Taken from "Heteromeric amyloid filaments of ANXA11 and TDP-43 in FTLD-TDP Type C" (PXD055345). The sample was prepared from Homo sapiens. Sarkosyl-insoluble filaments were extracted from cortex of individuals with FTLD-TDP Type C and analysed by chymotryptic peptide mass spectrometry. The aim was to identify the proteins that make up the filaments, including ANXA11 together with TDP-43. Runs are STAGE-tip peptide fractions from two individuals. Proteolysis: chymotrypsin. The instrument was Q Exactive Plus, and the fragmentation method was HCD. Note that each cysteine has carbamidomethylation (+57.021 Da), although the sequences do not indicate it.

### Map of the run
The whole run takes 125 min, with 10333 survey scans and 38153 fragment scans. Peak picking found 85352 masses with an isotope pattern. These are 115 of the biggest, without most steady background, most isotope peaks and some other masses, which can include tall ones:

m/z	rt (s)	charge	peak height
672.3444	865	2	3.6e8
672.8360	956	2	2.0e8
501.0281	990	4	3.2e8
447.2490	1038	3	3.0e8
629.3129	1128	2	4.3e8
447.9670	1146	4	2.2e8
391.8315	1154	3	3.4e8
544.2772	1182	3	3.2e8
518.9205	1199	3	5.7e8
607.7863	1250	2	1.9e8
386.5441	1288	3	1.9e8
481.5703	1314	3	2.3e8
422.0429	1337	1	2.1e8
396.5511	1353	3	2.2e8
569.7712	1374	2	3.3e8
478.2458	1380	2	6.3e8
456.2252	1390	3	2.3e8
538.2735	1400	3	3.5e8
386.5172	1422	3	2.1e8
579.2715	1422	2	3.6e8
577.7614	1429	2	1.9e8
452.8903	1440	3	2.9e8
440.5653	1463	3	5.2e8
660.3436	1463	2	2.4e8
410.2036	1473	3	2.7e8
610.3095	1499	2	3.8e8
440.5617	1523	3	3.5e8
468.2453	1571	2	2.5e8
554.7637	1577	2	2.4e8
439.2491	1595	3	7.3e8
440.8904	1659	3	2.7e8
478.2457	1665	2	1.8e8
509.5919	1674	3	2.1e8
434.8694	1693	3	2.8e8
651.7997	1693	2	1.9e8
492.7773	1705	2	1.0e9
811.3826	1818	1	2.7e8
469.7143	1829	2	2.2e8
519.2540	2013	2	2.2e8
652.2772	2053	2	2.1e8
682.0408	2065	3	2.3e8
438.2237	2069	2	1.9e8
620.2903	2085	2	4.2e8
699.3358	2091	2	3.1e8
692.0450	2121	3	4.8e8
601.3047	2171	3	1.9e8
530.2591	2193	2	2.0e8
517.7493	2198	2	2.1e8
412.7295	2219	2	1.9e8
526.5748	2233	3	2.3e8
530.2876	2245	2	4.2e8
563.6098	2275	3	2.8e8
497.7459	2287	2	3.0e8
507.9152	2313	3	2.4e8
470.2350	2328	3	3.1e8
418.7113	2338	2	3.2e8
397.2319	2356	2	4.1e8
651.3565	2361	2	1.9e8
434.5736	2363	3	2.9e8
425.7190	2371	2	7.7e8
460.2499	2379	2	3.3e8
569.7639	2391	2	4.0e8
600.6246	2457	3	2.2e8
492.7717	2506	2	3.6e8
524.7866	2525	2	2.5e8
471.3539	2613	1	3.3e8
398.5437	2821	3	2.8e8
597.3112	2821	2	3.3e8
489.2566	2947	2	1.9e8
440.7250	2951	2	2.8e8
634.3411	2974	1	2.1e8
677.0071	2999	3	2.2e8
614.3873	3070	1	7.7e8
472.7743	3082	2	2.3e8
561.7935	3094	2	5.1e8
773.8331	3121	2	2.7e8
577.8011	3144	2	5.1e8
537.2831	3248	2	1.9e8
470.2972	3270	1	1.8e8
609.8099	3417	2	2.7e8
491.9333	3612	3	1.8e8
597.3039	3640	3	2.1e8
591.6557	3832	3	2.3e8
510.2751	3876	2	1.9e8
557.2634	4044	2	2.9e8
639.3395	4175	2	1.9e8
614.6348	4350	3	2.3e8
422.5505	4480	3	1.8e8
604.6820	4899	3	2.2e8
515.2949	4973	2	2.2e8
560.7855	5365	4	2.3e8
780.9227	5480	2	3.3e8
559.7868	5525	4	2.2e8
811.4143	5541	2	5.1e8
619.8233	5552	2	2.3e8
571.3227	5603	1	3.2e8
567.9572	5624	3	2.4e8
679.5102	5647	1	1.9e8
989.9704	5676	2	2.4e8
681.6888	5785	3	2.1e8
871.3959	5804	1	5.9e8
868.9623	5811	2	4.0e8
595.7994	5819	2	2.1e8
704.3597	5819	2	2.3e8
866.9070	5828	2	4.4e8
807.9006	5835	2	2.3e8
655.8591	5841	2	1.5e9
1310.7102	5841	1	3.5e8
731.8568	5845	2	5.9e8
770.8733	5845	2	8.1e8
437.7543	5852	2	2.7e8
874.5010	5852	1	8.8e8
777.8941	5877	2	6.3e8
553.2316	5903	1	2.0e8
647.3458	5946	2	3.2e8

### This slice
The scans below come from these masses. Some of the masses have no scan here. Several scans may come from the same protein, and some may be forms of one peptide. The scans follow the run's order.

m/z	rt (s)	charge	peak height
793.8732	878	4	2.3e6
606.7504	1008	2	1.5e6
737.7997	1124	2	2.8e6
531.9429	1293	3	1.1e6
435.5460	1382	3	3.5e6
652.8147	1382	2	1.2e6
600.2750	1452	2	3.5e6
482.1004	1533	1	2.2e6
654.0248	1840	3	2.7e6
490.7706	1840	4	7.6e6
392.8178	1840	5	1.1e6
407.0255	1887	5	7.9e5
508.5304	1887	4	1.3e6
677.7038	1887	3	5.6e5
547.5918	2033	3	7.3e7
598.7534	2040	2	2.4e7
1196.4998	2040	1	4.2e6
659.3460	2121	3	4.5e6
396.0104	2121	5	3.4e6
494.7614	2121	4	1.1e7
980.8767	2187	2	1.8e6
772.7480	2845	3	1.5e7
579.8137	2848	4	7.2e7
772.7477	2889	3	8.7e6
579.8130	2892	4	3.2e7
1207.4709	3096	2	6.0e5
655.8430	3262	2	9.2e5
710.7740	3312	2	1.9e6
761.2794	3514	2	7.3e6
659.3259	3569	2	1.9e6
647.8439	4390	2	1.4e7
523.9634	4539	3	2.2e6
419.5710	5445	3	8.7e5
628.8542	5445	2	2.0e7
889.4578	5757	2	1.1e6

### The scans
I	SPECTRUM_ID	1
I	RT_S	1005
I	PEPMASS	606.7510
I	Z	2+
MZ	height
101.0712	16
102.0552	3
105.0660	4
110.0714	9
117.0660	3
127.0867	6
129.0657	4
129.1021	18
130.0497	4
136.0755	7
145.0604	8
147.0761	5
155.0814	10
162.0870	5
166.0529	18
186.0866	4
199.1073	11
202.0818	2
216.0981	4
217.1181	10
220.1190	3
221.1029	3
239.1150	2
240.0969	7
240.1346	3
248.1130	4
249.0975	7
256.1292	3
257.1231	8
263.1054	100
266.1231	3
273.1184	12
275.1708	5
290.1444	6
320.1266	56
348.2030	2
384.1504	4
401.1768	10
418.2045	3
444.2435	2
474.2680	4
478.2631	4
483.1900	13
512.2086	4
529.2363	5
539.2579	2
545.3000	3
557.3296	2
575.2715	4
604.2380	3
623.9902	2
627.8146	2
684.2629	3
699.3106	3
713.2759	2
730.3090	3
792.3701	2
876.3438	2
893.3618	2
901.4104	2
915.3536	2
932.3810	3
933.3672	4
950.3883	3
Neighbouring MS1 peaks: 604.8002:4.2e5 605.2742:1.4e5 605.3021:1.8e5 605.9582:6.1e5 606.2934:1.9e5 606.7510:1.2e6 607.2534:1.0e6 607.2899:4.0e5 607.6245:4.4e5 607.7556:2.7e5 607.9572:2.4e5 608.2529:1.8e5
Assigned peaks: 166.05: y1 +M[Oxidation]; 263.11: y2 +P; 320.13: y3 +G; 483.19: y4 +Y; 684.26: y6 +SN; 145.06: b2 +SG; 273.12: b3 +Q; 401.18: b4 +Q; 529.24: b5 +Q; 730.31: b7 +SN; 950.39: b9 +YG; 102.06: y1-CH4SO; 199.11: y2-CH4SO; 256.13: y3-CH4SO; 384.15: b4-NH3; 512.21: b5-NH3; 713.28: b7-NH3; 876.34: b8-NH3; 932.38: b9-H2O; 933.37: b9-NH3; 117.07: a2; 127.09: internal-GP-CO; 155.08: internal-GP; 186.09: internal-GQ; 202.08: internal-SN; 216.10: internal-QS; 257.12: internal-QQ; 101.07: Imm-Q; 136.08: Imm-Y
ID: SGQQQSNYGPM[Oxidation]
Confidence: confident
Not ruled out: none

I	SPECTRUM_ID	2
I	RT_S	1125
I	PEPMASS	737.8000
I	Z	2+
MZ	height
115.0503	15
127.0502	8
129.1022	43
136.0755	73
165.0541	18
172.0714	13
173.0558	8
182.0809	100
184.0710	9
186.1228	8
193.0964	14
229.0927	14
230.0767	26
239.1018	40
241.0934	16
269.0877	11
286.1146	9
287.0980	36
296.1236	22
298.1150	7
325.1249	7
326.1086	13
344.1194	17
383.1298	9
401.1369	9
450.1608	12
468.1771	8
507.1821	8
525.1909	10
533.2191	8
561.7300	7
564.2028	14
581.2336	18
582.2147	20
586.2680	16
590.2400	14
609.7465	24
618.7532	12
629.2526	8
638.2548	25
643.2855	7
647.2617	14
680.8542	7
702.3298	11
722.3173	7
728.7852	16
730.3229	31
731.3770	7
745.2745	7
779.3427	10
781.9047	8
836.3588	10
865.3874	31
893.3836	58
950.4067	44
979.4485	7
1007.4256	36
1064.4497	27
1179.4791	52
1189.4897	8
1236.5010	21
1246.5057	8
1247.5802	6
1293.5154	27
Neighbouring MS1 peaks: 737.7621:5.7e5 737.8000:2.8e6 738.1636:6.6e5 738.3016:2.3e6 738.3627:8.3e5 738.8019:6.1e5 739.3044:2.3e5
Assigned peaks: 182.08: y1 +Y; 239.10: y2 +G; 296.12: y3 +G; 468.18: y5 +GD; 525.19: y6 +G; 582.21: y7 +G; 745.27: y8 +Y; 1189.49: y13; 1246.51: y14 +G; 115.05: b2 +GG; 172.07: b3 +G; 229.09: b4 +G; 286.11: b5 +G; 586.27: b8 +GSR; 643.29: b9 +G; 730.32: b10 +S; 893.38: b11 +Y; 950.41: b12 +G; 1007.43: b13 +G; 1064.45: b14 +G; 1179.48: b15 +D; 590.24: b15++; 1236.50: b16 +G; 618.75: b16++; 1293.52: b17 +G; 647.26: b17++; 450.16: y5-H2O; 507.18: y6-H2O; 564.20: y7-H2O; 325.12: b6-H2O; 581.23: b15-H2O++; 609.75: b16-H2O++; 638.25: b17-H2O++; 702.33: a10; 865.39: a11; 173.06: internal-GD; 230.08: internal-GGD; 287.10: internal-GGGD; 136.08: Imm-Y
ID: GGGGGGSRGSYGGGDGGY
Confidence: confident
Not ruled out: none

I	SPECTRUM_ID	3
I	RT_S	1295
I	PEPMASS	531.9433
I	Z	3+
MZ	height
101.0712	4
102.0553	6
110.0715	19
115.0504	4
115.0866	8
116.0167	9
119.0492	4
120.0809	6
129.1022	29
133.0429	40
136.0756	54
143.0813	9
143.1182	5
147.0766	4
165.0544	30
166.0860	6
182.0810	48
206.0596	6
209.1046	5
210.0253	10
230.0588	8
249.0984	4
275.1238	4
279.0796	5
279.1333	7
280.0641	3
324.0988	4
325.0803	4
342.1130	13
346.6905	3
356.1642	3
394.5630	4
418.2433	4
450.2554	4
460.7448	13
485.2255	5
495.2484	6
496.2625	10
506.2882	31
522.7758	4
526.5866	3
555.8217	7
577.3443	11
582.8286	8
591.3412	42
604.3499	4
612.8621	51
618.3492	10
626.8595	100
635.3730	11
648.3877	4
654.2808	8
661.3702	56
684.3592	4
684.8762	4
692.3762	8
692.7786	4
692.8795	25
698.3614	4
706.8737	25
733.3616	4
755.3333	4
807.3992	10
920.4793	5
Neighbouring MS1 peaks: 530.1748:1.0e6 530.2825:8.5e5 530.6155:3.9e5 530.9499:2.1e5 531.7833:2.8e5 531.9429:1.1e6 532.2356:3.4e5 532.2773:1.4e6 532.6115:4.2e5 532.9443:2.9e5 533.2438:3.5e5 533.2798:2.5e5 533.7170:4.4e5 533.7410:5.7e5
Assigned peaks: 182.08: y1 +Y; 342.11: y2 +C; 733.36: y13++; 506.29: b9++; 555.82: b10++ +V; 591.34: b11++ +A; 626.86: b12++ +A; 706.87: b13++ +C; 324.10: y2-H2O; 582.83: b11-NH3++; 618.35: b12-NH3++; 698.36: b13-NH3++; 115.09: internal-AA-CO; 143.08: internal-AA; 102.06: Imm-E; 133.04: Imm-C(cam); 136.08: Imm-Y
ID: KVVARREGDVAACY
Confidence: probable
Not ruled out: none

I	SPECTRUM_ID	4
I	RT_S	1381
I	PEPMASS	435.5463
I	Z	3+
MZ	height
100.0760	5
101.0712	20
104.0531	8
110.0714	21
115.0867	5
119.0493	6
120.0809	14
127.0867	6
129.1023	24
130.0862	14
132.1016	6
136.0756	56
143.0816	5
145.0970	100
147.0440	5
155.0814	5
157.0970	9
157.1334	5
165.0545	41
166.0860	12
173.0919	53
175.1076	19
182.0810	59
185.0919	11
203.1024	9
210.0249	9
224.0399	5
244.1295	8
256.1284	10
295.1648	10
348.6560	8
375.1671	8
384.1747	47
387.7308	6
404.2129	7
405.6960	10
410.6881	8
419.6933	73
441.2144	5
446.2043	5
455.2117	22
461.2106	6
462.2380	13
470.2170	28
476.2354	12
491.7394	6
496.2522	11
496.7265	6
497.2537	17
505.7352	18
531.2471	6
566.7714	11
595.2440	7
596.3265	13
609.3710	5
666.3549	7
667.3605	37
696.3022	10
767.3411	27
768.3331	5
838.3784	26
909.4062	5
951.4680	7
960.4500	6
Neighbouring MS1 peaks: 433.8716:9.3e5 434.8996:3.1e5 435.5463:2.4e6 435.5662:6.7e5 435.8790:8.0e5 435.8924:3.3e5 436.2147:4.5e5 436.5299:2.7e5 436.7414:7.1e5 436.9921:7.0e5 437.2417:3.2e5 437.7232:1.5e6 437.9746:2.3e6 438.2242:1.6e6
Assigned peaks: 182.08: y1 +Y; 295.16: y2 +L; 960.45: y8; 566.77: y10++ +AT; 173.09: b2 +TA; 244.13: b3 +A; 470.22: b9++; 505.74: b10++ +A; 155.08: b2-H2O; 461.21: b9-H2O++; 496.73: b10-H2O++; 145.10: a2; 110.07: Imm-H; 136.08: Imm-Y
ID: TAATGERHDALY
Confidence: confident
Not ruled out: none

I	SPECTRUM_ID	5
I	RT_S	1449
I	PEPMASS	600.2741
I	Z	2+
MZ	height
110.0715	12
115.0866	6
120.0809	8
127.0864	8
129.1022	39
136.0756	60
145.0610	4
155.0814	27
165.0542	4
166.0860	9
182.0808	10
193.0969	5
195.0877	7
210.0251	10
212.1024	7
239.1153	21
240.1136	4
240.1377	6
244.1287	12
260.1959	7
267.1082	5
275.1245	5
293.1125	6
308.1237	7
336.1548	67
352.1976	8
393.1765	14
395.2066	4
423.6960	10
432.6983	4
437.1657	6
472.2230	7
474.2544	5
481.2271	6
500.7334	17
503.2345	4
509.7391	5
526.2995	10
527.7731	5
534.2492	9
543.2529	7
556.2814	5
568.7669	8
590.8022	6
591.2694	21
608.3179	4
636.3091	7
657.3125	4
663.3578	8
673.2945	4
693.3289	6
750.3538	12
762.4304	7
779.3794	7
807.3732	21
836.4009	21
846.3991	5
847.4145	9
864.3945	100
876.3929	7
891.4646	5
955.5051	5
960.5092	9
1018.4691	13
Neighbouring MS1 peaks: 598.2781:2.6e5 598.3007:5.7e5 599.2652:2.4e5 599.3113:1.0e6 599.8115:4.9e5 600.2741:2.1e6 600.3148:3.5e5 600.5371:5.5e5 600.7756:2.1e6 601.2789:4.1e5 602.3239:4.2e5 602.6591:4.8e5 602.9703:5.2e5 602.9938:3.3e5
Assigned peaks: 182.08: y1 +Y; 336.15: y3 +PG; 393.18: y4 +G; 636.31: b6; 693.33: b7 +G; 750.35: b8 +G; 807.37: b9 +G; 864.39: b10 +G; 432.70: b10++; 481.23: b11++ +P; 1018.47: b12 +G; 509.74: b12++; 423.70: b10-H2O++; 472.22: b11-H2O++; 500.73: b12-H2O++; 608.32: a6; 779.38: a9; 836.40: a10; 591.27: prec-H2O++; 127.09: internal-GP-CO; 155.08: internal-GP; 212.10: internal-GGP; 136.08: Imm-Y
ID: SSR[Dimethyl]GGYGGGGPGY
Confidence: likely
Not ruled out: none

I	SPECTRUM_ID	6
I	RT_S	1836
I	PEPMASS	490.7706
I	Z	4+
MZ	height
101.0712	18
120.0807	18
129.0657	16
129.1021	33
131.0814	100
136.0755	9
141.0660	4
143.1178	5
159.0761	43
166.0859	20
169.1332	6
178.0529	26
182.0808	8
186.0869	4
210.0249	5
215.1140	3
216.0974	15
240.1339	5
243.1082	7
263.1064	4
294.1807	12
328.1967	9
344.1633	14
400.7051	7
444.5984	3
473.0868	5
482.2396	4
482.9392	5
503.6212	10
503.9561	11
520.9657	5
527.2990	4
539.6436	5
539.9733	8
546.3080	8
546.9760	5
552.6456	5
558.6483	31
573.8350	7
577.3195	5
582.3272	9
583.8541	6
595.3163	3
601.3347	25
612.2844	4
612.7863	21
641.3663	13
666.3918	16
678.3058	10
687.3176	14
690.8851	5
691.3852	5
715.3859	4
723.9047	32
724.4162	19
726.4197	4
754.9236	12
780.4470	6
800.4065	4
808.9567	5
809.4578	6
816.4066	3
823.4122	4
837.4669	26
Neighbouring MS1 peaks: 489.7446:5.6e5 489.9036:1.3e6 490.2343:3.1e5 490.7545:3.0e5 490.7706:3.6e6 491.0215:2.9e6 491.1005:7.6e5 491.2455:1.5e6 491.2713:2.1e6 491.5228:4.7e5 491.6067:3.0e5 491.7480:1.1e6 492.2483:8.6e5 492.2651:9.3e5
Assigned peaks: 166.09: y1 +F; 294.18: y2 +K; 573.84: y10++; 666.39: y12++ +GK; 444.60: y12+++; 723.90: y13++ +D; 482.94: y13+++; 780.45: y14++ +I; 808.96: y15++ +G; 539.64: y15+++; 837.47: y16++ +G; 558.65: y16+++; 582.33: y17+++ +A; 601.33: y18+++ +G; 159.08: b2 +SA; 216.10: b3 +G; 715.39: y13-NH3++; 141.07: b2-H2O; 131.08: a2; 101.07: internal-AG-CO; 129.07: internal-AG; 186.09: internal-GAG; 243.11: internal-GAGG; 120.08: Imm-F; 539.97: y15+++ isotope; 809.46: y15++ isotope
ID: SAGAGGIDGKPRTSPKSVKF
Confidence: confident
Not ruled out: none

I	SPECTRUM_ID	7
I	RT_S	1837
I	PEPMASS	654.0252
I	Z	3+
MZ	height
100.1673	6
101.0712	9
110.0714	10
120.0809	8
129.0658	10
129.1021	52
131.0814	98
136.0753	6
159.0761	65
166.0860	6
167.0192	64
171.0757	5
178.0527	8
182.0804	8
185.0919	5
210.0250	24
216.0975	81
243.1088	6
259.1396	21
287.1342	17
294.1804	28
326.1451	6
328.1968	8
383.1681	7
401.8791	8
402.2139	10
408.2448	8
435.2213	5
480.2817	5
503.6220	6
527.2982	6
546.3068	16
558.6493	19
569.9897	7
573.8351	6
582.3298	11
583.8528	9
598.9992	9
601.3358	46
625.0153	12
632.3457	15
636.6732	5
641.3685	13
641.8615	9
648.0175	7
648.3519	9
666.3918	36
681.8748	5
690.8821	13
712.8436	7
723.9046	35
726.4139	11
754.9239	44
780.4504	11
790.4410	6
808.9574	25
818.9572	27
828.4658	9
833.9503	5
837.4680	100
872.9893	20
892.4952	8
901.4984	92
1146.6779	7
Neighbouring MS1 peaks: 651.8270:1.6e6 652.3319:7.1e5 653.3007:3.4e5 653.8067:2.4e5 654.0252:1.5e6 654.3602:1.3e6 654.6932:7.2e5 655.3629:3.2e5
Same neutral mass as scan 6, in a different charge state and at about the same time. Recurring here: scan 6's y10++, y12++, y13++, y14++, y15++, y16++, y17+++ and y18+++.
Assigned peaks: 166.09: y1 +F; 294.18: y2 +K; 480.28: y4 +SV; 573.84: y10++; 666.39: y12++ +GK; 723.90: y13++ +D; 780.45: y14++ +I; 808.96: y15++ +G; 837.47: y16++ +G; 872.99: y17++ +A; 582.33: y17+++; 901.50: y18++ +G; 601.34: y18+++; 625.02: y19+++ +A; 159.08: b2 +SA; 216.10: b3 +G; 287.13: b4 +A; 833.95: b18++; 828.47: y16-H2O++; 892.50: y18-H2O++; 326.15: b5-H2O; 383.17: b6-H2O; 131.08: a2; 259.14: a4; 648.02: prec-H2O+++; 648.35: prec-NH3+++; 101.07: internal-AG-CO; 129.07: internal-AG; 185.09: internal-SP; 243.11: internal-GAGG; 120.08: Imm-F
ID: SAGAGGIDGKPRTSPKSVKF
Confidence: confident
Not ruled out: none

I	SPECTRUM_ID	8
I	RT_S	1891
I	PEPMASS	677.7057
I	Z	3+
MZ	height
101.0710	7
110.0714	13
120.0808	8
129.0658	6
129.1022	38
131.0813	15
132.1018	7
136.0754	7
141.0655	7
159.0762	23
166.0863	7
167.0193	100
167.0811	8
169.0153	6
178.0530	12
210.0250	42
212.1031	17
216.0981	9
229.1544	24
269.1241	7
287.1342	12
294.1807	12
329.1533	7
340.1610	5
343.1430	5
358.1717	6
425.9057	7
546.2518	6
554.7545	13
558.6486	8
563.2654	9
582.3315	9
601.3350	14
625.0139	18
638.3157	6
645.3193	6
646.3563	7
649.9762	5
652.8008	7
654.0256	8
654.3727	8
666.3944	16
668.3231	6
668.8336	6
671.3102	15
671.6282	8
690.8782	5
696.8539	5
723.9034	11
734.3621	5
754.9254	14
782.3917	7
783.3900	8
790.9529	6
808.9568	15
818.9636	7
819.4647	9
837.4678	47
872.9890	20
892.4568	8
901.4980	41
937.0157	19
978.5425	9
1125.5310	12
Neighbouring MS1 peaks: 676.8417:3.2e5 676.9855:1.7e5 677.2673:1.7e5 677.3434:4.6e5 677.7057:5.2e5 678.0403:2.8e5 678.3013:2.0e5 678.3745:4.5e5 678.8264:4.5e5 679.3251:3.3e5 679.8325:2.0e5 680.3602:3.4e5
Compared with scan 7, this peptide measures about 71.04 Da heavier. Recurring here: scan 7's y12++, y13++, y15++, y16++, y17++, y18++, y18+++ and y19+++. Shifted by that mass: that scan's b3 to 287.13 (b4 here), b4 to 358.17 (b5 here).
Assigned peaks: 166.09: y1 +F; 294.18: y2 +K; 666.39: y12++; 723.90: y13++ +D; 808.96: y15++ +GI; 837.47: y16++ +G; 872.99: y17++ +A; 901.50: y18++ +G; 601.34: y18+++; 937.02: y19++ +A; 625.01: y19+++; 654.03: y20+++ +S; 159.08: b2 +AS; 287.13: b4 +AG; 358.17: b5 +A; 141.07: b2-H2O; 212.10: b3-H2O; 269.12: b4-H2O; 340.16: b5-H2O; 131.08: a2; 216.10: internal-SAG; 120.08: Imm-F
ID: ASAGAGGIDGKPRTSPKSVKF
Confidence: probable
Not ruled out: none

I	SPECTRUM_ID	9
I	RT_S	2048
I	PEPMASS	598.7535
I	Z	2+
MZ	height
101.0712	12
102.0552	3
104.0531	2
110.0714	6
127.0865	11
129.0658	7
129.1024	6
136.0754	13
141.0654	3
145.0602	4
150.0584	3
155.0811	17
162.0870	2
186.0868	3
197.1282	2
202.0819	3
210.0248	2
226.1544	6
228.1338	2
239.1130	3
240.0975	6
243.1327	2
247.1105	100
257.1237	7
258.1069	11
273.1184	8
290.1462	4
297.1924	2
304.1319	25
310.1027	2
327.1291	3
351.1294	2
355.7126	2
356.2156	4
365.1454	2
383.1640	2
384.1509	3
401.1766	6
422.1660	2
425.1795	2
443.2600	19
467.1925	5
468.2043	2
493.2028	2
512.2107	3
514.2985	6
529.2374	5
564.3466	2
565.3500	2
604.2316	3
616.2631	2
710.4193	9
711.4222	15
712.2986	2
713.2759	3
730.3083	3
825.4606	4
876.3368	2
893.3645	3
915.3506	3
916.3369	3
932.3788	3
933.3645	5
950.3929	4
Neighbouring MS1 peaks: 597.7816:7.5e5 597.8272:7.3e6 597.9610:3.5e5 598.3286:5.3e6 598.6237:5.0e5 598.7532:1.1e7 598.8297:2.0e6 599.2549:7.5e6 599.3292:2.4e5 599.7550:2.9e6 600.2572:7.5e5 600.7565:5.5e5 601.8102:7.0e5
Relative to scan 1, this peptide measures about 15.99 Da lighter. Shared peaks include scan 1's b2, b3, b4, b5, b7 and b9. Shifted by that mass: scan 1's y1 to 150.06, y2 to 247.11, y3 to 304.13, y4 to 467.19.
Assigned peaks: 150.06: y1 +M; 247.11: y2 +P; 304.13: y3 +G; 467.19: y4 +Y; 145.06: b2 +SG; 273.12: b3 +Q; 401.18: b4 +Q; 529.24: b5 +Q; 616.26: b6 +S; 730.31: b7 +N; 893.36: b8 +Y; 950.39: b9 +G; 383.16: b4-H2O; 384.15: b4-NH3; 512.21: b5-NH3; 712.30: b7-H2O; 713.28: b7-NH3; 876.34: b8-NH3; 932.38: b9-H2O; 933.36: b9-NH3; 127.09: internal-GP-CO; 155.08: internal-GP; 186.09: internal-GQ; 202.08: internal-SN; 257.12: internal-QQ; 365.15: internal-SNY; 422.17: internal-SNYG; 493.20: internal-QSNY; 101.07: Imm-Q; 104.05: Imm-M; 136.08: Imm-Y
ID: SGQQQSNYGPM
Confidence: confident
Not ruled out: none

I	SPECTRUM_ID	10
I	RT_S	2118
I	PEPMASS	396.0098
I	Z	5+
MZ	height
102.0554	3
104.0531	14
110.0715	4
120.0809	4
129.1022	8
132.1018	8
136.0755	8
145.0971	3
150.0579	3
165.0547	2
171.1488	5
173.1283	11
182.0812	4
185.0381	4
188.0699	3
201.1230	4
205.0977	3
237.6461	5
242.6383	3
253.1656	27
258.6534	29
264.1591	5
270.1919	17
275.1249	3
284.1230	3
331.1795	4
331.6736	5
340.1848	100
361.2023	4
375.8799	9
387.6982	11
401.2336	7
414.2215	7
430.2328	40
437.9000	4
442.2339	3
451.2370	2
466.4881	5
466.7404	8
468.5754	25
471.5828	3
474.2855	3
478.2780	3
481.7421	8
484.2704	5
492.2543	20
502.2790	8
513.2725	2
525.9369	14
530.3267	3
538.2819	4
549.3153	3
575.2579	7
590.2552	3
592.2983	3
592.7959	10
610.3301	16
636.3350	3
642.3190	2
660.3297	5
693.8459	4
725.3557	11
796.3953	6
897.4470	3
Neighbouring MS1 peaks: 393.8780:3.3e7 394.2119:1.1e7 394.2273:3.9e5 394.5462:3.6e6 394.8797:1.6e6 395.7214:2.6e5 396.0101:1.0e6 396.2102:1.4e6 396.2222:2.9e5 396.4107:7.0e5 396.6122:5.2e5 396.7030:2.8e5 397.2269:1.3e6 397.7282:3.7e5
Assigned peaks: 182.08: y1 +Y; 340.18: y5++; 481.74: y8++ +PAD; 538.28: y9++ +L; 430.23: y11+++ +GR; 468.58: y12+++ +D; 492.25: y13+++ +A; 525.94: y14+++ +T; 270.19: b2 +IR; 401.23: b3 +M; 502.28: b4 +T; 451.24: b8++; 331.67: y5-NH3++; 636.34: y11-NH3++; 693.85: y12-NH3++; 253.17: b2-NH3; 484.27: b4-H2O; 242.64: b4-H2O++; 442.23: b8-H2O++; 474.29: a4; 284.12: internal-PAD; 104.05: Imm-M; 136.08: Imm-Y
ID: IRMTADGRLPADQRRGY
Confidence: confident
Not ruled out: none

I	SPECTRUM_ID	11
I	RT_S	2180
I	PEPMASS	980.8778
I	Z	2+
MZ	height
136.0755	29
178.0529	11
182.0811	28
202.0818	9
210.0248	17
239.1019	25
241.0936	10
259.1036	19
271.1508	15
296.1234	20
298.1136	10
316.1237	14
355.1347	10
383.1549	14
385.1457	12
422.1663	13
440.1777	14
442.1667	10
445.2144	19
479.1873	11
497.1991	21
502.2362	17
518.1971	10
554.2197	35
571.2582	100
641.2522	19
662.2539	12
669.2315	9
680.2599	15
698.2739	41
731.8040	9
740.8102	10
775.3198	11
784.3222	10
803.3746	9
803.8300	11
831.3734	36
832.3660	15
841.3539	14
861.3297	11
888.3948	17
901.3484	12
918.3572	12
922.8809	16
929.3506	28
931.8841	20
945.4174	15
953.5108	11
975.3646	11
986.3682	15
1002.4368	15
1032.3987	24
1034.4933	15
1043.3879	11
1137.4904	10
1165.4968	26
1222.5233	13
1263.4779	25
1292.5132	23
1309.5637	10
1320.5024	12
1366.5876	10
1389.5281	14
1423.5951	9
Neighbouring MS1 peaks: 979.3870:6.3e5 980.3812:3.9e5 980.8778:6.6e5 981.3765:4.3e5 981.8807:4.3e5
Assigned peaks: 182.08: y1 +Y; 239.10: y2 +G; 296.12: y3 +G; 383.15: y4 +S; 440.18: y5 +G; 497.20: y6 +G; 554.22: y7 +G; 641.25: y8 +S; 698.27: y9 +G; 861.33: y10 +Y; 918.36: y11 +G; 1032.40: y13 +GG; 1292.51: y15 +PY; 271.15: b3 +GGR; 445.21: b5 +SS; 502.24: b6 +G; 669.23: b7 +S[Phospho]; 929.35: b9 +PY; 986.37: b10 +G; 1043.39: b11 +G; 1263.48: b13 +GY; 1320.50: b14 +G; 422.17: y5-H2O; 479.19: y6-H2O; 680.26: y9-H2O; 571.26: b7-H3PO4; 831.37: b9-H3PO4; 888.39: b10-H3PO4; 945.42: b11-H3PO4; 1002.44: b12-H3PO4; 1165.50: b13-H3PO4; 1222.52: b14-H3PO4; 1309.56: b15-H3PO4; 1389.53: b15-H2O; 1423.60: b17-H3PO4; 740.81: b18-H3PO4++; 784.32: b19-H3PO4++; 841.35: b21-H3PO4++; 901.35: a9; 931.88: prec-H3PO4++; 202.08: internal-GSG; 259.10: internal-GSGG; 136.08: Imm-Y
ID: GGRSSGS[Phospho]PYGGGYGSGGGSGGY
Confidence: probable
Not ruled out: none

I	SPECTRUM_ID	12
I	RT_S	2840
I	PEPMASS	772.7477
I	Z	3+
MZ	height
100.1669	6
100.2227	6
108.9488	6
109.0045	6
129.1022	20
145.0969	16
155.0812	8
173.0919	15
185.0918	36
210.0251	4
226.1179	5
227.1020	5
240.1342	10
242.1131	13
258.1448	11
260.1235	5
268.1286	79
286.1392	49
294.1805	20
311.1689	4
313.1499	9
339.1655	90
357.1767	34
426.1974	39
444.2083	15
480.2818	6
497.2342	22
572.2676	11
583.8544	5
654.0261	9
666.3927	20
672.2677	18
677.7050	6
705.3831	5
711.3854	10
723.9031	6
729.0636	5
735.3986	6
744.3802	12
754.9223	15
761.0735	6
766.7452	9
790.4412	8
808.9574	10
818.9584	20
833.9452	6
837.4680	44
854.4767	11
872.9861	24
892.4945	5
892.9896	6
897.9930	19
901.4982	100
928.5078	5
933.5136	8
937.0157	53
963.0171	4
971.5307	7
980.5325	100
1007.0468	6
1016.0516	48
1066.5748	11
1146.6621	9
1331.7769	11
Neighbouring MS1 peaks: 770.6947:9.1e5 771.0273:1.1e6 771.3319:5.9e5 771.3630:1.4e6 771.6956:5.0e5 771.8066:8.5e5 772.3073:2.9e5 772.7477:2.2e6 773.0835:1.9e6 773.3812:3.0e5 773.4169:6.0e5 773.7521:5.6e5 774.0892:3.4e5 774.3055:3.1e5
Relative to scan 8, the neutral mass is about 285.13 Da heavier. The peaks in common include scan 8's y2, y12++, y13++, y15++, y16++, y17++, y18++ and y19++. Moved by the same mass: scan 8's b2 to 444.21 (b5 here), b4 to 572.27 (b7 here).
Assigned peaks: 294.18: y2 +KF; 480.28: y4 +SV; 1146.66: y10; 1331.78: y12 +GK; 666.39: y12++; 723.90: y13++ +D; 808.96: y15++ +GI; 837.47: y16++ +G; 872.99: y17++ +A; 901.50: y18++ +G; 937.02: y19++ +A; 980.53: y20++ +S; 1016.05: y21++ +A; 677.71: y21+++; 1066.57: y22++ +T; 711.39: y22+++; 185.09: b2 +[Acetyl]-AA; 286.14: b3 +T; 357.18: b4 +A; 444.21: b5 +S; 572.27: b7 +AG; 892.49: y18-H2O++; 892.99: y18-NH3++; 928.51: y19-NH3++; 971.53: y20-H2O++; 1007.05: y21-H2O++; 268.13: b3-H2O; 339.17: b4-H2O; 426.20: b5-H2O; 497.23: b6-H2O; 258.14: a3; 766.75: prec-H2O+++; 145.10: internal-AT-CO; 155.08: internal-AT-H2O; 173.09: internal-AT; 242.11: internal-TAS-H2O; 260.12: internal-TAS
ID: [Acetyl]-AATASAGAGGIDGKPRTSPKSVKF
Confidence: confident
Not ruled out: none

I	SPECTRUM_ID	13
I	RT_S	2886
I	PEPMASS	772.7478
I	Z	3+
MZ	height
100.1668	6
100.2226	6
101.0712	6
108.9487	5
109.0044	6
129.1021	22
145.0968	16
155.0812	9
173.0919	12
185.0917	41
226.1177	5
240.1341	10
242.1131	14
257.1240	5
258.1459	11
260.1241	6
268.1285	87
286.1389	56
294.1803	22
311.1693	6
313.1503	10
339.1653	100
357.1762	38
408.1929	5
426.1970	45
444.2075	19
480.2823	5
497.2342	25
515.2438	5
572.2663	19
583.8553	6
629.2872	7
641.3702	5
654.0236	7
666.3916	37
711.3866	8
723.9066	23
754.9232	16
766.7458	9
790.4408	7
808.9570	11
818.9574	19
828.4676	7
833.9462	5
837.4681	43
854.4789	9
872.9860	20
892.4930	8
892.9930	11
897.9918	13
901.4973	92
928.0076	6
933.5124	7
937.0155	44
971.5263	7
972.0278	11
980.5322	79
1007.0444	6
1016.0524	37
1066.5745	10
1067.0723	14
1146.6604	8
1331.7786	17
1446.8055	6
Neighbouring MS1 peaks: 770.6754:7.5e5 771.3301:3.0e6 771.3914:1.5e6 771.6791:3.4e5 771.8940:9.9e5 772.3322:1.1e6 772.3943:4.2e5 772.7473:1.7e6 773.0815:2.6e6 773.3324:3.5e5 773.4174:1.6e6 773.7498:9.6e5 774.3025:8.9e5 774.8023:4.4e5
Same precursor as scan 12. Recurring here: scan 12's y16++, y17++, y18++, y19++, y20++, y21++, y22++ and y22+++.
Assigned peaks: 294.18: y2 +KF; 480.28: y4 +SV; 1146.66: y10; 1331.78: y12 +GK; 666.39: y12++; 1446.81: y13 +D; 723.91: y13++; 808.96: y15++ +GI; 837.47: y16++ +G; 872.99: y17++ +A; 901.50: y18++ +G; 937.02: y19++ +A; 980.53: y20++ +S; 1016.05: y21++ +A; 1066.57: y22++ +T; 711.39: y22+++; 185.09: b2 +[Acetyl]-AA; 286.14: b3 +T; 357.18: b4 +A; 444.21: b5 +S; 515.24: b6 +A; 572.27: b7 +G; 828.47: y16-H2O++; 892.49: y18-H2O++; 928.01: y19-H2O++; 971.53: y20-H2O++; 972.03: y20-NH3++; 1007.04: y21-H2O++; 268.13: b3-H2O; 339.17: b4-H2O; 426.20: b5-H2O; 497.23: b6-H2O; 1067.07: b23-H2O++; 258.15: a3; 766.75: prec-H2O+++; 145.10: internal-AT-CO; 155.08: internal-AT-H2O; 173.09: internal-AT; 242.11: internal-TAS-H2O; 257.12: internal-AGAG; 260.12: internal-TAS; 892.99: y18-H2O++ isotope
ID: [Acetyl]-AATASAGAGGIDGKPRTSPKSVKF
Confidence: confident
Not ruled out: none

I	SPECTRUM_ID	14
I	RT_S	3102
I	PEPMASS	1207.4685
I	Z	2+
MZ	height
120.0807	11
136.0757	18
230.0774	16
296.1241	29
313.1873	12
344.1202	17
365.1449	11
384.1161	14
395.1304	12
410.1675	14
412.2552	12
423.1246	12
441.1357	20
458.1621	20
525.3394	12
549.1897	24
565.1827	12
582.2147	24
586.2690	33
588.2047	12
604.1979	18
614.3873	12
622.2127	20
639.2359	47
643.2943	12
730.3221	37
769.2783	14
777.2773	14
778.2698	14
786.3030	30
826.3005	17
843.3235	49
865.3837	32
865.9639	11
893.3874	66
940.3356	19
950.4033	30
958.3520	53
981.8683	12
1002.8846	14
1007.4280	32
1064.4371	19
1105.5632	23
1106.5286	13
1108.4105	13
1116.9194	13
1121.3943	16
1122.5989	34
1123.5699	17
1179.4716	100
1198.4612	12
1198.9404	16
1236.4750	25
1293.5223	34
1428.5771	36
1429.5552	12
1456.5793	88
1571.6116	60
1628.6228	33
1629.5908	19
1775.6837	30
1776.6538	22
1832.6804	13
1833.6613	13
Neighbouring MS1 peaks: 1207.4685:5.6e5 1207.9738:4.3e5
Compared with scan 2, this peptide measures about 939.34 Da heavier. Shared peaks include that scan's b9, b10, b11, b12, b13, b14, b15 and b17. Moved by the same mass, divided by the ion's charge: that scan's b17++ to 1116.92 (b27++ here).
Assigned peaks: 296.12: y2 +NY; 410.17: y4 +GG; 582.21: y6 +GD; 639.24: y7 +G; 786.30: y8 +F; 843.32: y9 +G; 958.35: y10 +N[Deamidated]; 586.27: b8; 643.29: b9 +G; 730.32: b10 +S; 893.39: b11 +Y; 950.40: b12 +G; 1007.43: b13 +G; 1064.44: b14 +G; 1179.47: b15 +D; 1293.52: b17 +GG; 1456.58: b18 +Y; 1571.61: b19 +N[Deamidated]; 1628.62: b20 +G; 1775.68: b21 +F; 1002.88: b24++ +GGD; 1116.92: b27++ +GGN; 565.18: y6-NH3; 622.21: y7-NH3; 769.28: y8-NH3; 826.30: y9-NH3; 940.34: y10-H2O; 1108.41: b27-NH3++; 865.38: a11; 1428.58: a18; 1198.46: prec-H2O++; 1198.94: prec-NH3++; 230.08: internal-GGD; 344.12: internal-DGGN; 365.14: internal-GSYG; 120.08: Imm-F; 136.08: Imm-Y
ID: GGGGGGSRGSYGGGDGGYN[Deamidated]GFGGDGGNY
Confidence: confident
Not ruled out: none

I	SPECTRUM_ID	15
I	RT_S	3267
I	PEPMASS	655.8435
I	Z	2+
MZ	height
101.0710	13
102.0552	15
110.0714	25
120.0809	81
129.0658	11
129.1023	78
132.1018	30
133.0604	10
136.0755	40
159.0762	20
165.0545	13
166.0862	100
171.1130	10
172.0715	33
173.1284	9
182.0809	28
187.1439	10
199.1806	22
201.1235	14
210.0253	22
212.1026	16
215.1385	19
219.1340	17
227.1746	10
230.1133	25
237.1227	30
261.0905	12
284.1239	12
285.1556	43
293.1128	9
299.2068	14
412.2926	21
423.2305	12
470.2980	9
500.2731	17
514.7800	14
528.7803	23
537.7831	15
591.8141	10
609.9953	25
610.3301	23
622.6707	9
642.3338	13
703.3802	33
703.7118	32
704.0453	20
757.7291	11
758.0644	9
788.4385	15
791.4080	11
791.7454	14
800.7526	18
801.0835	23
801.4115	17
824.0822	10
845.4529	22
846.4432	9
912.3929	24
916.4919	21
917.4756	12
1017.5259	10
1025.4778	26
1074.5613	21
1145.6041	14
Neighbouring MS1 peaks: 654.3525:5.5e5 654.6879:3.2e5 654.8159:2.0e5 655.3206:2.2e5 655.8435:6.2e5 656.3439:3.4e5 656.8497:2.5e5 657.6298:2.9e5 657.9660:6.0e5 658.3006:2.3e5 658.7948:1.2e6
Assigned peaks: 166.09: y1 +F; 237.12: y2 +A; 299.21: b3 +KAV; 412.29: b4 +I; 788.44: b8; 845.45: b9 +G; 423.23: b9++; 916.49: b10 +A; 1074.56: b12 +TG; 537.78: b12++; 1145.60: b13 +A; 500.27: b11-H2O++; 528.78: b12-H2O++; 212.10: internal-TAG-H2O; 230.11: internal-TAG; 120.08: Imm-F
ID: KAVIGM[Oxidation]TAGATGAF
Confidence: confident
Not ruled out: none

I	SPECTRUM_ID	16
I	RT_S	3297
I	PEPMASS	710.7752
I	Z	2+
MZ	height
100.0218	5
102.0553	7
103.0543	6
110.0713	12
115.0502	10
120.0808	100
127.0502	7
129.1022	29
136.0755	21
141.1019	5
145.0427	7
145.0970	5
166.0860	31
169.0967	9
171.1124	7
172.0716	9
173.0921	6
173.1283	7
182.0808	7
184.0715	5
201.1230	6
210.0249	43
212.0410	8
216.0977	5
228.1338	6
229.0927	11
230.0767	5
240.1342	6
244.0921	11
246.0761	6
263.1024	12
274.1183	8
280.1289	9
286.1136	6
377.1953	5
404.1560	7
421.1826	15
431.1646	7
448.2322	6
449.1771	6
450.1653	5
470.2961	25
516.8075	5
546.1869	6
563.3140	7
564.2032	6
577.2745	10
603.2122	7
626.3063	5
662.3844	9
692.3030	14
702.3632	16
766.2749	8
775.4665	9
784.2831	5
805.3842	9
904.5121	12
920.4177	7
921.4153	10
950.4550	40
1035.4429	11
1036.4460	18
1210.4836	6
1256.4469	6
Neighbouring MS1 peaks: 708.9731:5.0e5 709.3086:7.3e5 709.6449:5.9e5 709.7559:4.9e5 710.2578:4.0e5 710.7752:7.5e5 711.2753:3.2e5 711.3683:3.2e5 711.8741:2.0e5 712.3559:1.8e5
Assigned peaks: 166.09: y1 +F; 280.13: y2 +N; 115.05: b2 +GG; 172.07: b3 +G; 229.09: b4 +G; 286.11: b5 +G; 449.18: b6 +Y; 564.20: b7 +D; 784.28: b9 +GY; 263.10: y2-NH3; 431.16: b6-H2O; 603.21: b8-H2O; 766.27: b9-H2O; 421.18: a6; 244.09: internal-EGG; 102.06: Imm-E; 120.08: Imm-F; 136.08: Imm-Y
ID: GGGGGYDGYNEGGNF
Confidence: confident
Not ruled out: none

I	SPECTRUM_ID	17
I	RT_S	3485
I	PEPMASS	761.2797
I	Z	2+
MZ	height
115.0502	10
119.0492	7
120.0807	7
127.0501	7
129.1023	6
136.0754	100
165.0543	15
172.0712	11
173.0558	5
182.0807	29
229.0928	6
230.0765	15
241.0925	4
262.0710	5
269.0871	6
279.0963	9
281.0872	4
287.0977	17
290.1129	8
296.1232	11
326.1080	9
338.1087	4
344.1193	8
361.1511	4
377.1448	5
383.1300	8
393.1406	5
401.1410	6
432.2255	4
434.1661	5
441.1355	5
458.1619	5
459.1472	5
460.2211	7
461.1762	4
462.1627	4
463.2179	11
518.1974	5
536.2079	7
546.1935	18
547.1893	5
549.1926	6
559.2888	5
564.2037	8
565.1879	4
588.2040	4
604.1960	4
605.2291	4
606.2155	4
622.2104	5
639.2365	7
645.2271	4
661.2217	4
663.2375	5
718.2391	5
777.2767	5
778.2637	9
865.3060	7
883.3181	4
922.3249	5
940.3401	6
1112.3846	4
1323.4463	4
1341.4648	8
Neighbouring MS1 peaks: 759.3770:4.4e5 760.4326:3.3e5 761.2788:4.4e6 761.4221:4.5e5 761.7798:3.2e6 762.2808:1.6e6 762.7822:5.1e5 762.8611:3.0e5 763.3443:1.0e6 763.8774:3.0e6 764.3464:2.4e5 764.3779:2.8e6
Against scan 14, this peptide measures about 892.38 Da lighter. Shared peaks include that scan's y2 and y7. Shifted by that mass: that scan's b13 to 115.05 (b2 here), b15 to 287.10 (b4 here), b17 to 401.14 (b6 here), b18 to 564.20 (b7 here), b21 to 883.32 (b10 here).
Assigned peaks: 182.08: y1 +Y; 296.12: y2 +N; 639.24: y7; 115.05: b2 +GG; 172.07: b3 +G; 287.10: b4 +D; 344.12: b5 +G; 401.14: b6 +G; 564.20: b7 +Y; 883.32: b10 +N[Deamidated]GF; 940.34: b11 +G; 1112.38: b13 +GD; 279.10: y2-NH3; 393.14: y4-NH3; 565.19: y6-NH3; 622.21: y7-NH3; 269.09: b4-H2O; 326.11: b5-H2O; 383.13: b6-H2O; 546.19: b7-H2O; 661.22: b8-H2O; 718.24: b9-H2O; 865.31: b10-H2O; 922.32: b11-H2O; 1323.45: b16-NH3; 536.21: a7; 173.06: internal-GD; 229.09: internal-GGN; 230.08: internal-GGD; 377.14: internal-N[Deamidated]GFG; 120.08: Imm-F; 136.08: Imm-Y
ID: GGGDGGYN[Deamidated]GFGGDGGNY
Confidence: probable
Not ruled out: none

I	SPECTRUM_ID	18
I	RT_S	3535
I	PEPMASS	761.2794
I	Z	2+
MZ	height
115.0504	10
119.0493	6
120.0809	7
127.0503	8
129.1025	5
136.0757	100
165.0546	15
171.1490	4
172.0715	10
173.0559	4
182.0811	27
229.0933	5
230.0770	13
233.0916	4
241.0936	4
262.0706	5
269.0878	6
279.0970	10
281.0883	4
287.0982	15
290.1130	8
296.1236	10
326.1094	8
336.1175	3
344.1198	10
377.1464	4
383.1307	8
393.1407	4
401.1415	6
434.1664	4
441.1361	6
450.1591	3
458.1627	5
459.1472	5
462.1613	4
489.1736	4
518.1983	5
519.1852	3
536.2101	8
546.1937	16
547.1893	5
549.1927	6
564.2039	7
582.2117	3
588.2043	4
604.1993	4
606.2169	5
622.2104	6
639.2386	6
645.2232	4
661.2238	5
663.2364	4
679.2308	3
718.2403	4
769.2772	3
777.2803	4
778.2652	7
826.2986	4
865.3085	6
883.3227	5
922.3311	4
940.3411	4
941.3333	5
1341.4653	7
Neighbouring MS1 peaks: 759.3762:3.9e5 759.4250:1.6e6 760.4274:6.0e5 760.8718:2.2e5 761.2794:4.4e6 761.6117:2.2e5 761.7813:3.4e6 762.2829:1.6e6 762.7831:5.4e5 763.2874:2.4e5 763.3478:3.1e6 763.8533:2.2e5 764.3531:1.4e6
Same precursor as scan 17. Recurring here: that scan's b5, b6, b7, b10, b11, y1, y2 and y7.
Assigned peaks: 182.08: y1 +Y; 296.12: y2 +N; 582.21: y6; 639.24: y7 +G; 115.05: b2 +GG; 172.07: b3 +G; 287.10: b4 +D; 344.12: b5 +G; 401.14: b6 +G; 564.20: b7 +Y; 679.23: b8 +N[Deamidated]; 883.32: b10 +GF; 940.34: b11 +G; 279.10: y2-NH3; 336.12: y3-NH3; 393.14: y4-NH3; 622.21: y7-NH3; 769.28: y8-NH3; 826.30: y9-NH3; 941.33: y10-NH3; 269.09: b4-H2O; 326.11: b5-H2O; 383.13: b6-H2O; 546.19: b7-H2O; 661.22: b8-H2O; 718.24: b9-H2O; 865.31: b10-H2O; 922.33: b11-H2O; 536.21: a7; 173.06: internal-GD; 229.09: internal-GGN; 230.08: internal-GGD; 377.15: internal-N[Deamidated]GFG; 120.08: Imm-F; 136.08: Imm-Y
ID: GGGDGGYN[Deamidated]GFGGDGGNY
Confidence: confident
Not ruled out: none

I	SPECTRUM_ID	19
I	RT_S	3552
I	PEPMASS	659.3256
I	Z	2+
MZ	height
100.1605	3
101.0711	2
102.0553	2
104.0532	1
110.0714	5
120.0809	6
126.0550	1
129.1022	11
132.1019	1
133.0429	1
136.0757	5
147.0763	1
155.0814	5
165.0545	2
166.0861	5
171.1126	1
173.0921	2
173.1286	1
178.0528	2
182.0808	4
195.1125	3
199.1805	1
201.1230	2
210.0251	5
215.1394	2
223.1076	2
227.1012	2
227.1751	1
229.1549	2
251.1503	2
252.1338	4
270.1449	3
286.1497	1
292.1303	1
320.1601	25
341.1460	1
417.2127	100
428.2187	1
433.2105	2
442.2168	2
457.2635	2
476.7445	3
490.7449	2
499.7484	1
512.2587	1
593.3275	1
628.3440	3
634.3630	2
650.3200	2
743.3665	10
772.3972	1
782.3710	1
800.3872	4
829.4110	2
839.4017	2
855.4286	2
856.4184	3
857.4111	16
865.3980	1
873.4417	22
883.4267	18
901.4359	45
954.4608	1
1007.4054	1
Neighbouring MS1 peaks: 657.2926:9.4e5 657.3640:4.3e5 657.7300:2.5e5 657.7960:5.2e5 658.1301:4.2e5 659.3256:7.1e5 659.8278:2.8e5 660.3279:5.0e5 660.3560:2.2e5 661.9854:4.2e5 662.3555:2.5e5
Assigned peaks: 166.09: y1 +F; 223.11: y2 +G; 320.16: y3 +P; 417.21: y4 +P; 286.15: b2 +ER; 628.34: b6; 743.37: b7 +D; 800.39: b8 +G; 901.44: b9 +T; 499.75: b10++ +P; 782.37: b8-H2O; 883.43: b9-H2O; 442.22: b9-H2O++; 490.74: b10-H2O++; 102.06: a1; 772.40: a8; 873.44: a9; 650.32: prec-H2O++; 155.08: internal-PG; 195.11: internal-PP; 215.14: internal-LT; 252.13: internal-PPG; 120.08: Imm-F
ID: ERLTGADGTPPGF
Confidence: confident
Not ruled out: none

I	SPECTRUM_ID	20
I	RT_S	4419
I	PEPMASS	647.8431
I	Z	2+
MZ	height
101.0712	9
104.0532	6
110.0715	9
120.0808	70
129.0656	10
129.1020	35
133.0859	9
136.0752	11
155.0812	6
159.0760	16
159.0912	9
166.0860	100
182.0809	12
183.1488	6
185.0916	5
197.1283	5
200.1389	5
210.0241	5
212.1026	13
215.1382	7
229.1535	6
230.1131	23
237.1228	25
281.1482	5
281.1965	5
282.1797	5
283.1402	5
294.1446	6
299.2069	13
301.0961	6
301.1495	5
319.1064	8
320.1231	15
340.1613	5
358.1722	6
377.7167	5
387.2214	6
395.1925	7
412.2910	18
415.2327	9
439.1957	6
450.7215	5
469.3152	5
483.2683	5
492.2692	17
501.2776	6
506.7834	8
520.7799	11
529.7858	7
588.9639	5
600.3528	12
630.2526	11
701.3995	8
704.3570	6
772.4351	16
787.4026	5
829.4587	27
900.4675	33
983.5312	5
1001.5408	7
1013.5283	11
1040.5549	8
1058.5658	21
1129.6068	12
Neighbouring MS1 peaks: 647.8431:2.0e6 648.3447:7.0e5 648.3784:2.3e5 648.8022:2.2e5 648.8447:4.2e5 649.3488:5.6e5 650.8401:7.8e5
Against scan 15, this peptide measures about 16.00 Da lighter. Recurring here: scan 15's b3, b4, y1 and y2. Moved by the same mass, divided by the ion's charge: that scan's b8 to 772.44, b9 to 829.46, b9++ to 415.23, b12 to 1058.57, b12++ to 529.79.
Assigned peaks: 166.09: y1 +F; 237.12: y2 +A; 294.14: y3 +G; 395.19: y4 +T; 200.14: b2 +KA; 299.21: b3 +V; 412.29: b4 +I; 469.32: b5 +G; 600.35: b6 +M; 701.40: b7 +T; 772.44: b8 +A; 829.46: b9 +G; 415.23: b9++; 1001.54: b11 +AT; 501.28: b11++; 1058.57: b12 +G; 529.79: b12++; 1129.61: b13 +A; 281.20: b3-H2O; 282.18: b3-NH3; 377.72: b8-H2O++; 983.53: b11-H2O; 492.27: b11-H2O++; 1040.55: b12-H2O; 520.78: b12-H2O++; 101.07: internal-AG-CO; 129.07: internal-AG; 159.08: internal-TG; 212.10: internal-TAG-H2O; 230.11: internal-TAG; 301.15: internal-TAGA; 104.05: Imm-M; 120.08: Imm-F
ID: KAVIGMTAGATGAF
Confidence: confident
Not ruled out: none

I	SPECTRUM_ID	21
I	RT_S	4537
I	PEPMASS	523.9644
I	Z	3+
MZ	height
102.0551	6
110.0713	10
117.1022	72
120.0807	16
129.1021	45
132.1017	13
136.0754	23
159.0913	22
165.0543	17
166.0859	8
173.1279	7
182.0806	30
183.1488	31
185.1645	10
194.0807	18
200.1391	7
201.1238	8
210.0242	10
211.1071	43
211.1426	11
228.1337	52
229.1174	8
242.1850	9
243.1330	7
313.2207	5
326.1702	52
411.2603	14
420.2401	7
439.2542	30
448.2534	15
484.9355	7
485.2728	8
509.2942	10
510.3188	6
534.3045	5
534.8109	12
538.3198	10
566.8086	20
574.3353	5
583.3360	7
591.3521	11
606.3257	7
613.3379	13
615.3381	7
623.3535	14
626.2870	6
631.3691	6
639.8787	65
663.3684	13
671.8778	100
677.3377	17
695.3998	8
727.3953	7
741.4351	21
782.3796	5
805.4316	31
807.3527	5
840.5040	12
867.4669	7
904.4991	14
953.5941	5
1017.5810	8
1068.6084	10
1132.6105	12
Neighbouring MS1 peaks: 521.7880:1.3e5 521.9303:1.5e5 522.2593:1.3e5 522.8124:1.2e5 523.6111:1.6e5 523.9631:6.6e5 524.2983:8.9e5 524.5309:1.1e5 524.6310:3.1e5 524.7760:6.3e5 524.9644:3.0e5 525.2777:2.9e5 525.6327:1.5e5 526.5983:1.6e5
Assigned peaks: 132.10: y1 +L; 677.34: y5; 805.43: y6 +K; 904.50: y7 +V; 1017.58: y8 +L; 509.29: y8++; 1132.61: y9 +D; 566.81: y9++; 623.35: y10++ +L; 671.88: y11++ +P; 448.25: y11+++; 228.13: b2 +VQ; 243.13: y2-NH3; 613.34: y5-CH4SO; 741.44: y6-CH4SO; 840.50: y7-CH4SO; 1068.61: y9-CH4SO; 534.81: y9-CH4SO++; 591.35: y10-CH4SO++; 639.88: y11-CH4SO++; 663.37: y11-NH3++; 727.40: y12-NH3++; 211.11: b2-NH3; 200.14: a2; 326.17: internal-PLD; 439.25: internal-PLDL; 538.32: internal-PLDLV
ID: VQPLDLVKNRM[Oxidation]QL
Confidence: confident
Not ruled out: none

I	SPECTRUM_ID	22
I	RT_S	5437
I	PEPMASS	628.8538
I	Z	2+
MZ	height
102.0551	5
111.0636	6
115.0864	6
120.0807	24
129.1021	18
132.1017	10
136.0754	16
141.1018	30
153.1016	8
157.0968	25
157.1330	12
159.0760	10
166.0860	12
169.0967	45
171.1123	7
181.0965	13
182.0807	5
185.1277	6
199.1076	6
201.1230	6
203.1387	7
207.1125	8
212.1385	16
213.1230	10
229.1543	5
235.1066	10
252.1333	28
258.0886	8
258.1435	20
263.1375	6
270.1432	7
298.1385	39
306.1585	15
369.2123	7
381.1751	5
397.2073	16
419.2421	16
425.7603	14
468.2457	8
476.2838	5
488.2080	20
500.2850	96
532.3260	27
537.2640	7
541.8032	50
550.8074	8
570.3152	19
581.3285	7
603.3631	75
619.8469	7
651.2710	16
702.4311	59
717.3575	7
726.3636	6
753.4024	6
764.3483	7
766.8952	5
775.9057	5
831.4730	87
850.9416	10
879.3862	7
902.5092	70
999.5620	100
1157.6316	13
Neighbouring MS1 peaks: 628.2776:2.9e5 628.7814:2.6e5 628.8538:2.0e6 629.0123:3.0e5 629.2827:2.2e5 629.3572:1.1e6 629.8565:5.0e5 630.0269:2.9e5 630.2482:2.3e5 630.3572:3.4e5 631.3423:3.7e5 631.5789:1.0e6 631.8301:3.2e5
Assigned peaks: 306.16: y2 +RM; 419.24: y3 +I; 532.33: y4 +L; 603.36: y5 +A; 702.43: y6 +V; 831.47: y7 +E; 902.51: y8 +A; 999.56: y9 +P; 500.29: y9++; 550.81: y10++ +T; 1157.63: y11 +G; 157.10: b2 +VG; 258.14: b3 +T; 541.80: y10-H2O++; 570.32: y11-H2O++; 537.26: b6-H2O; 129.10: a2; 619.85: prec-H2O++; 141.10: internal-PA-CO; 157.13: internal-AL-CO; 159.08: internal-GT; 169.10: internal-PA; 171.11: internal-VA; 181.10: internal-TP-H2O; 185.13: internal-AL; 199.11: internal-TP; 252.13: internal-TPA-H2O; 270.14: internal-TPA; 298.14: internal-PAE; 397.21: internal-PAEV; 468.25: internal-PAEVA; 581.33: internal-PAEVAL; 102.06: Imm-E
ID: VGTPAEVALIRM
Confidence: confident
Not ruled out: none

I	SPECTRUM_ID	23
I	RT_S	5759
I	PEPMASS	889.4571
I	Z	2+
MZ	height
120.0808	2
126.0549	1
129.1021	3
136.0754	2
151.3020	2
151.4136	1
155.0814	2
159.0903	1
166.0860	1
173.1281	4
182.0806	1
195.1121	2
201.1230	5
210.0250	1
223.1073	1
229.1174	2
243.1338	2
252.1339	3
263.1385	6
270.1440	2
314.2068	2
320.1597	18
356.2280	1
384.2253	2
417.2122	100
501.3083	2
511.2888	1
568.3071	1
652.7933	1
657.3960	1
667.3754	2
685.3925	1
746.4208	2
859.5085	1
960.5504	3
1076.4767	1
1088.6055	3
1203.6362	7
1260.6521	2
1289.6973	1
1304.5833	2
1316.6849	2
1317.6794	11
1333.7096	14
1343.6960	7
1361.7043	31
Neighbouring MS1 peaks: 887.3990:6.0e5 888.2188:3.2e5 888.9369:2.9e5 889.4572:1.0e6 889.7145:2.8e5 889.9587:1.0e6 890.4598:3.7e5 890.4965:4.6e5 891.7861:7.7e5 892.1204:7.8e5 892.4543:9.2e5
Compared with scan 19, this peptide measures about 460.26 Da heavier. Recurring here: that scan's y1, y2, y3 and y4. Shifted by that mass: scan 19's b2 to 746.42 (b6 here), b6 to 1088.61 (b10 here), b7 to 1203.64 (b11 here), b8 to 1260.65 (b12 here), b9 to 1361.70 (b13 here).
Assigned peaks: 166.09: y1 +F; 223.11: y2 +G; 320.16: y3 +P; 417.21: y4 +P; 201.12: b2 +TV; 314.21: b3 +L; 746.42: b6 +FER; 859.51: b7 +L; 960.55: b8 +T; 1088.61: b10 +GA; 1203.64: b11 +D; 1260.65: b12 +G; 1361.70: b13 +T; 1343.70: b13-H2O; 173.13: a2; 1333.71: a13; 155.08: internal-PG; 195.11: internal-PP; 252.13: internal-PPG; 120.08: Imm-F
ID: TVLFERLTGADGTPPGF
Confidence: confident
Not ruled out: none

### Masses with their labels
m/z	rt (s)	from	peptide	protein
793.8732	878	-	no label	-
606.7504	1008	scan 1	SGQQQSNYGPM[Oxidation]	HNRNPA3
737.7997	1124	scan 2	GGGGGGSRGSYGGGDGGY	HNRNPA3
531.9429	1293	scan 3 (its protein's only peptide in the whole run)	KVVARREGDVAACY	GALE (rests on one peptide)
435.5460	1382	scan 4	TAATGERHDALY	DIP2B
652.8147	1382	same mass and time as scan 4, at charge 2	TAATGERHDALY	DIP2B
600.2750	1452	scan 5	SSR[Dimethyl]GGYGGGGPGY (uncertain)	HNRNPA3, if the peptide is right
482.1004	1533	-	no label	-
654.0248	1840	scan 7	SAGAGGIDGKPRTSPKSVKF	SLC25A11
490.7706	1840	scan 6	SAGAGGIDGKPRTSPKSVKF	SLC25A11
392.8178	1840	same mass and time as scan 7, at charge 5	SAGAGGIDGKPRTSPKSVKF	SLC25A11
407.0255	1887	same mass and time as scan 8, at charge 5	ASAGAGGIDGKPRTSPKSVKF	SLC25A11
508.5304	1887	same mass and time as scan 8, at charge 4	ASAGAGGIDGKPRTSPKSVKF	SLC25A11
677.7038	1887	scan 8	ASAGAGGIDGKPRTSPKSVKF	SLC25A11
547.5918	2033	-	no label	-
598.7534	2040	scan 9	SGQQQSNYGPM	HNRNPA3
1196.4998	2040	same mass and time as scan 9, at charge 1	SGQQQSNYGPM	HNRNPA3
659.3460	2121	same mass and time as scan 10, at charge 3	IRMTADGRLPADQRRGY	SLC25A11
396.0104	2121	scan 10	IRMTADGRLPADQRRGY	SLC25A11
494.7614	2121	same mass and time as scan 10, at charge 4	IRMTADGRLPADQRRGY	SLC25A11
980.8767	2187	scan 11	GGRSSGS[Phospho]PYGGGYGSGGGSGGY	HNRNPA3
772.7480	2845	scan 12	[Acetyl]-AATASAGAGGIDGKPRTSPKSVKF	SLC25A11
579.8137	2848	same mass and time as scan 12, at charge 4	[Acetyl]-AATASAGAGGIDGKPRTSPKSVKF	SLC25A11
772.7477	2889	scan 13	[Acetyl]-AATASAGAGGIDGKPRTSPKSVKF	SLC25A11
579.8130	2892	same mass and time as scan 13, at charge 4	[Acetyl]-AATASAGAGGIDGKPRTSPKSVKF	SLC25A11
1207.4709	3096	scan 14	GGGGGGSRGSYGGGDGGYN[Deamidated]GFGGDGGNY	HNRNPA3
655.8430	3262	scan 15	KAVIGM[Oxidation]TAGATGAF	SLC25A11
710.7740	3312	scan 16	GGGGGYDGYNEGGNF	HNRNPA3
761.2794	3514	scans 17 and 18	GGGDGGYN[Deamidated]GFGGDGGNY	HNRNPA3
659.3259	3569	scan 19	ERLTGADGTPPGF	SLC25A11
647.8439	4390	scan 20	KAVIGMTAGATGAF	SLC25A11
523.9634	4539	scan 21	VQPLDLVKNRM[Oxidation]QL	SLC25A11
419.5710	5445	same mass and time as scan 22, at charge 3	VGTPAEVALIRM	SLC25A11
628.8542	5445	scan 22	VGTPAEVALIRM	SLC25A11
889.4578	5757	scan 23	TVLFERLTGADGTPPGF	SLC25A11

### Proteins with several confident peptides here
- Scans 1, 2, 9, 11, 14, 16, 17 and 18: 6 peptides of Heterogeneous nuclear ribonucleoprotein A3 (HNRNPA3, P51991). These scans cover residues 250-277, 304-318, 336-346 and 352-373 of its 378 residues. Scan 5 may belong here too.
- Scans 6, 7, 8, 10, 12, 13, 15, 19, 20, 21, 22 and 23: 9 peptides of Mitochondrial 2-oxoglutarate/malate carrier protein (SLC25A11, Q02978). These scans cover residues 2-25, 39-51, 103-119 and 122-161 of its 314 residues.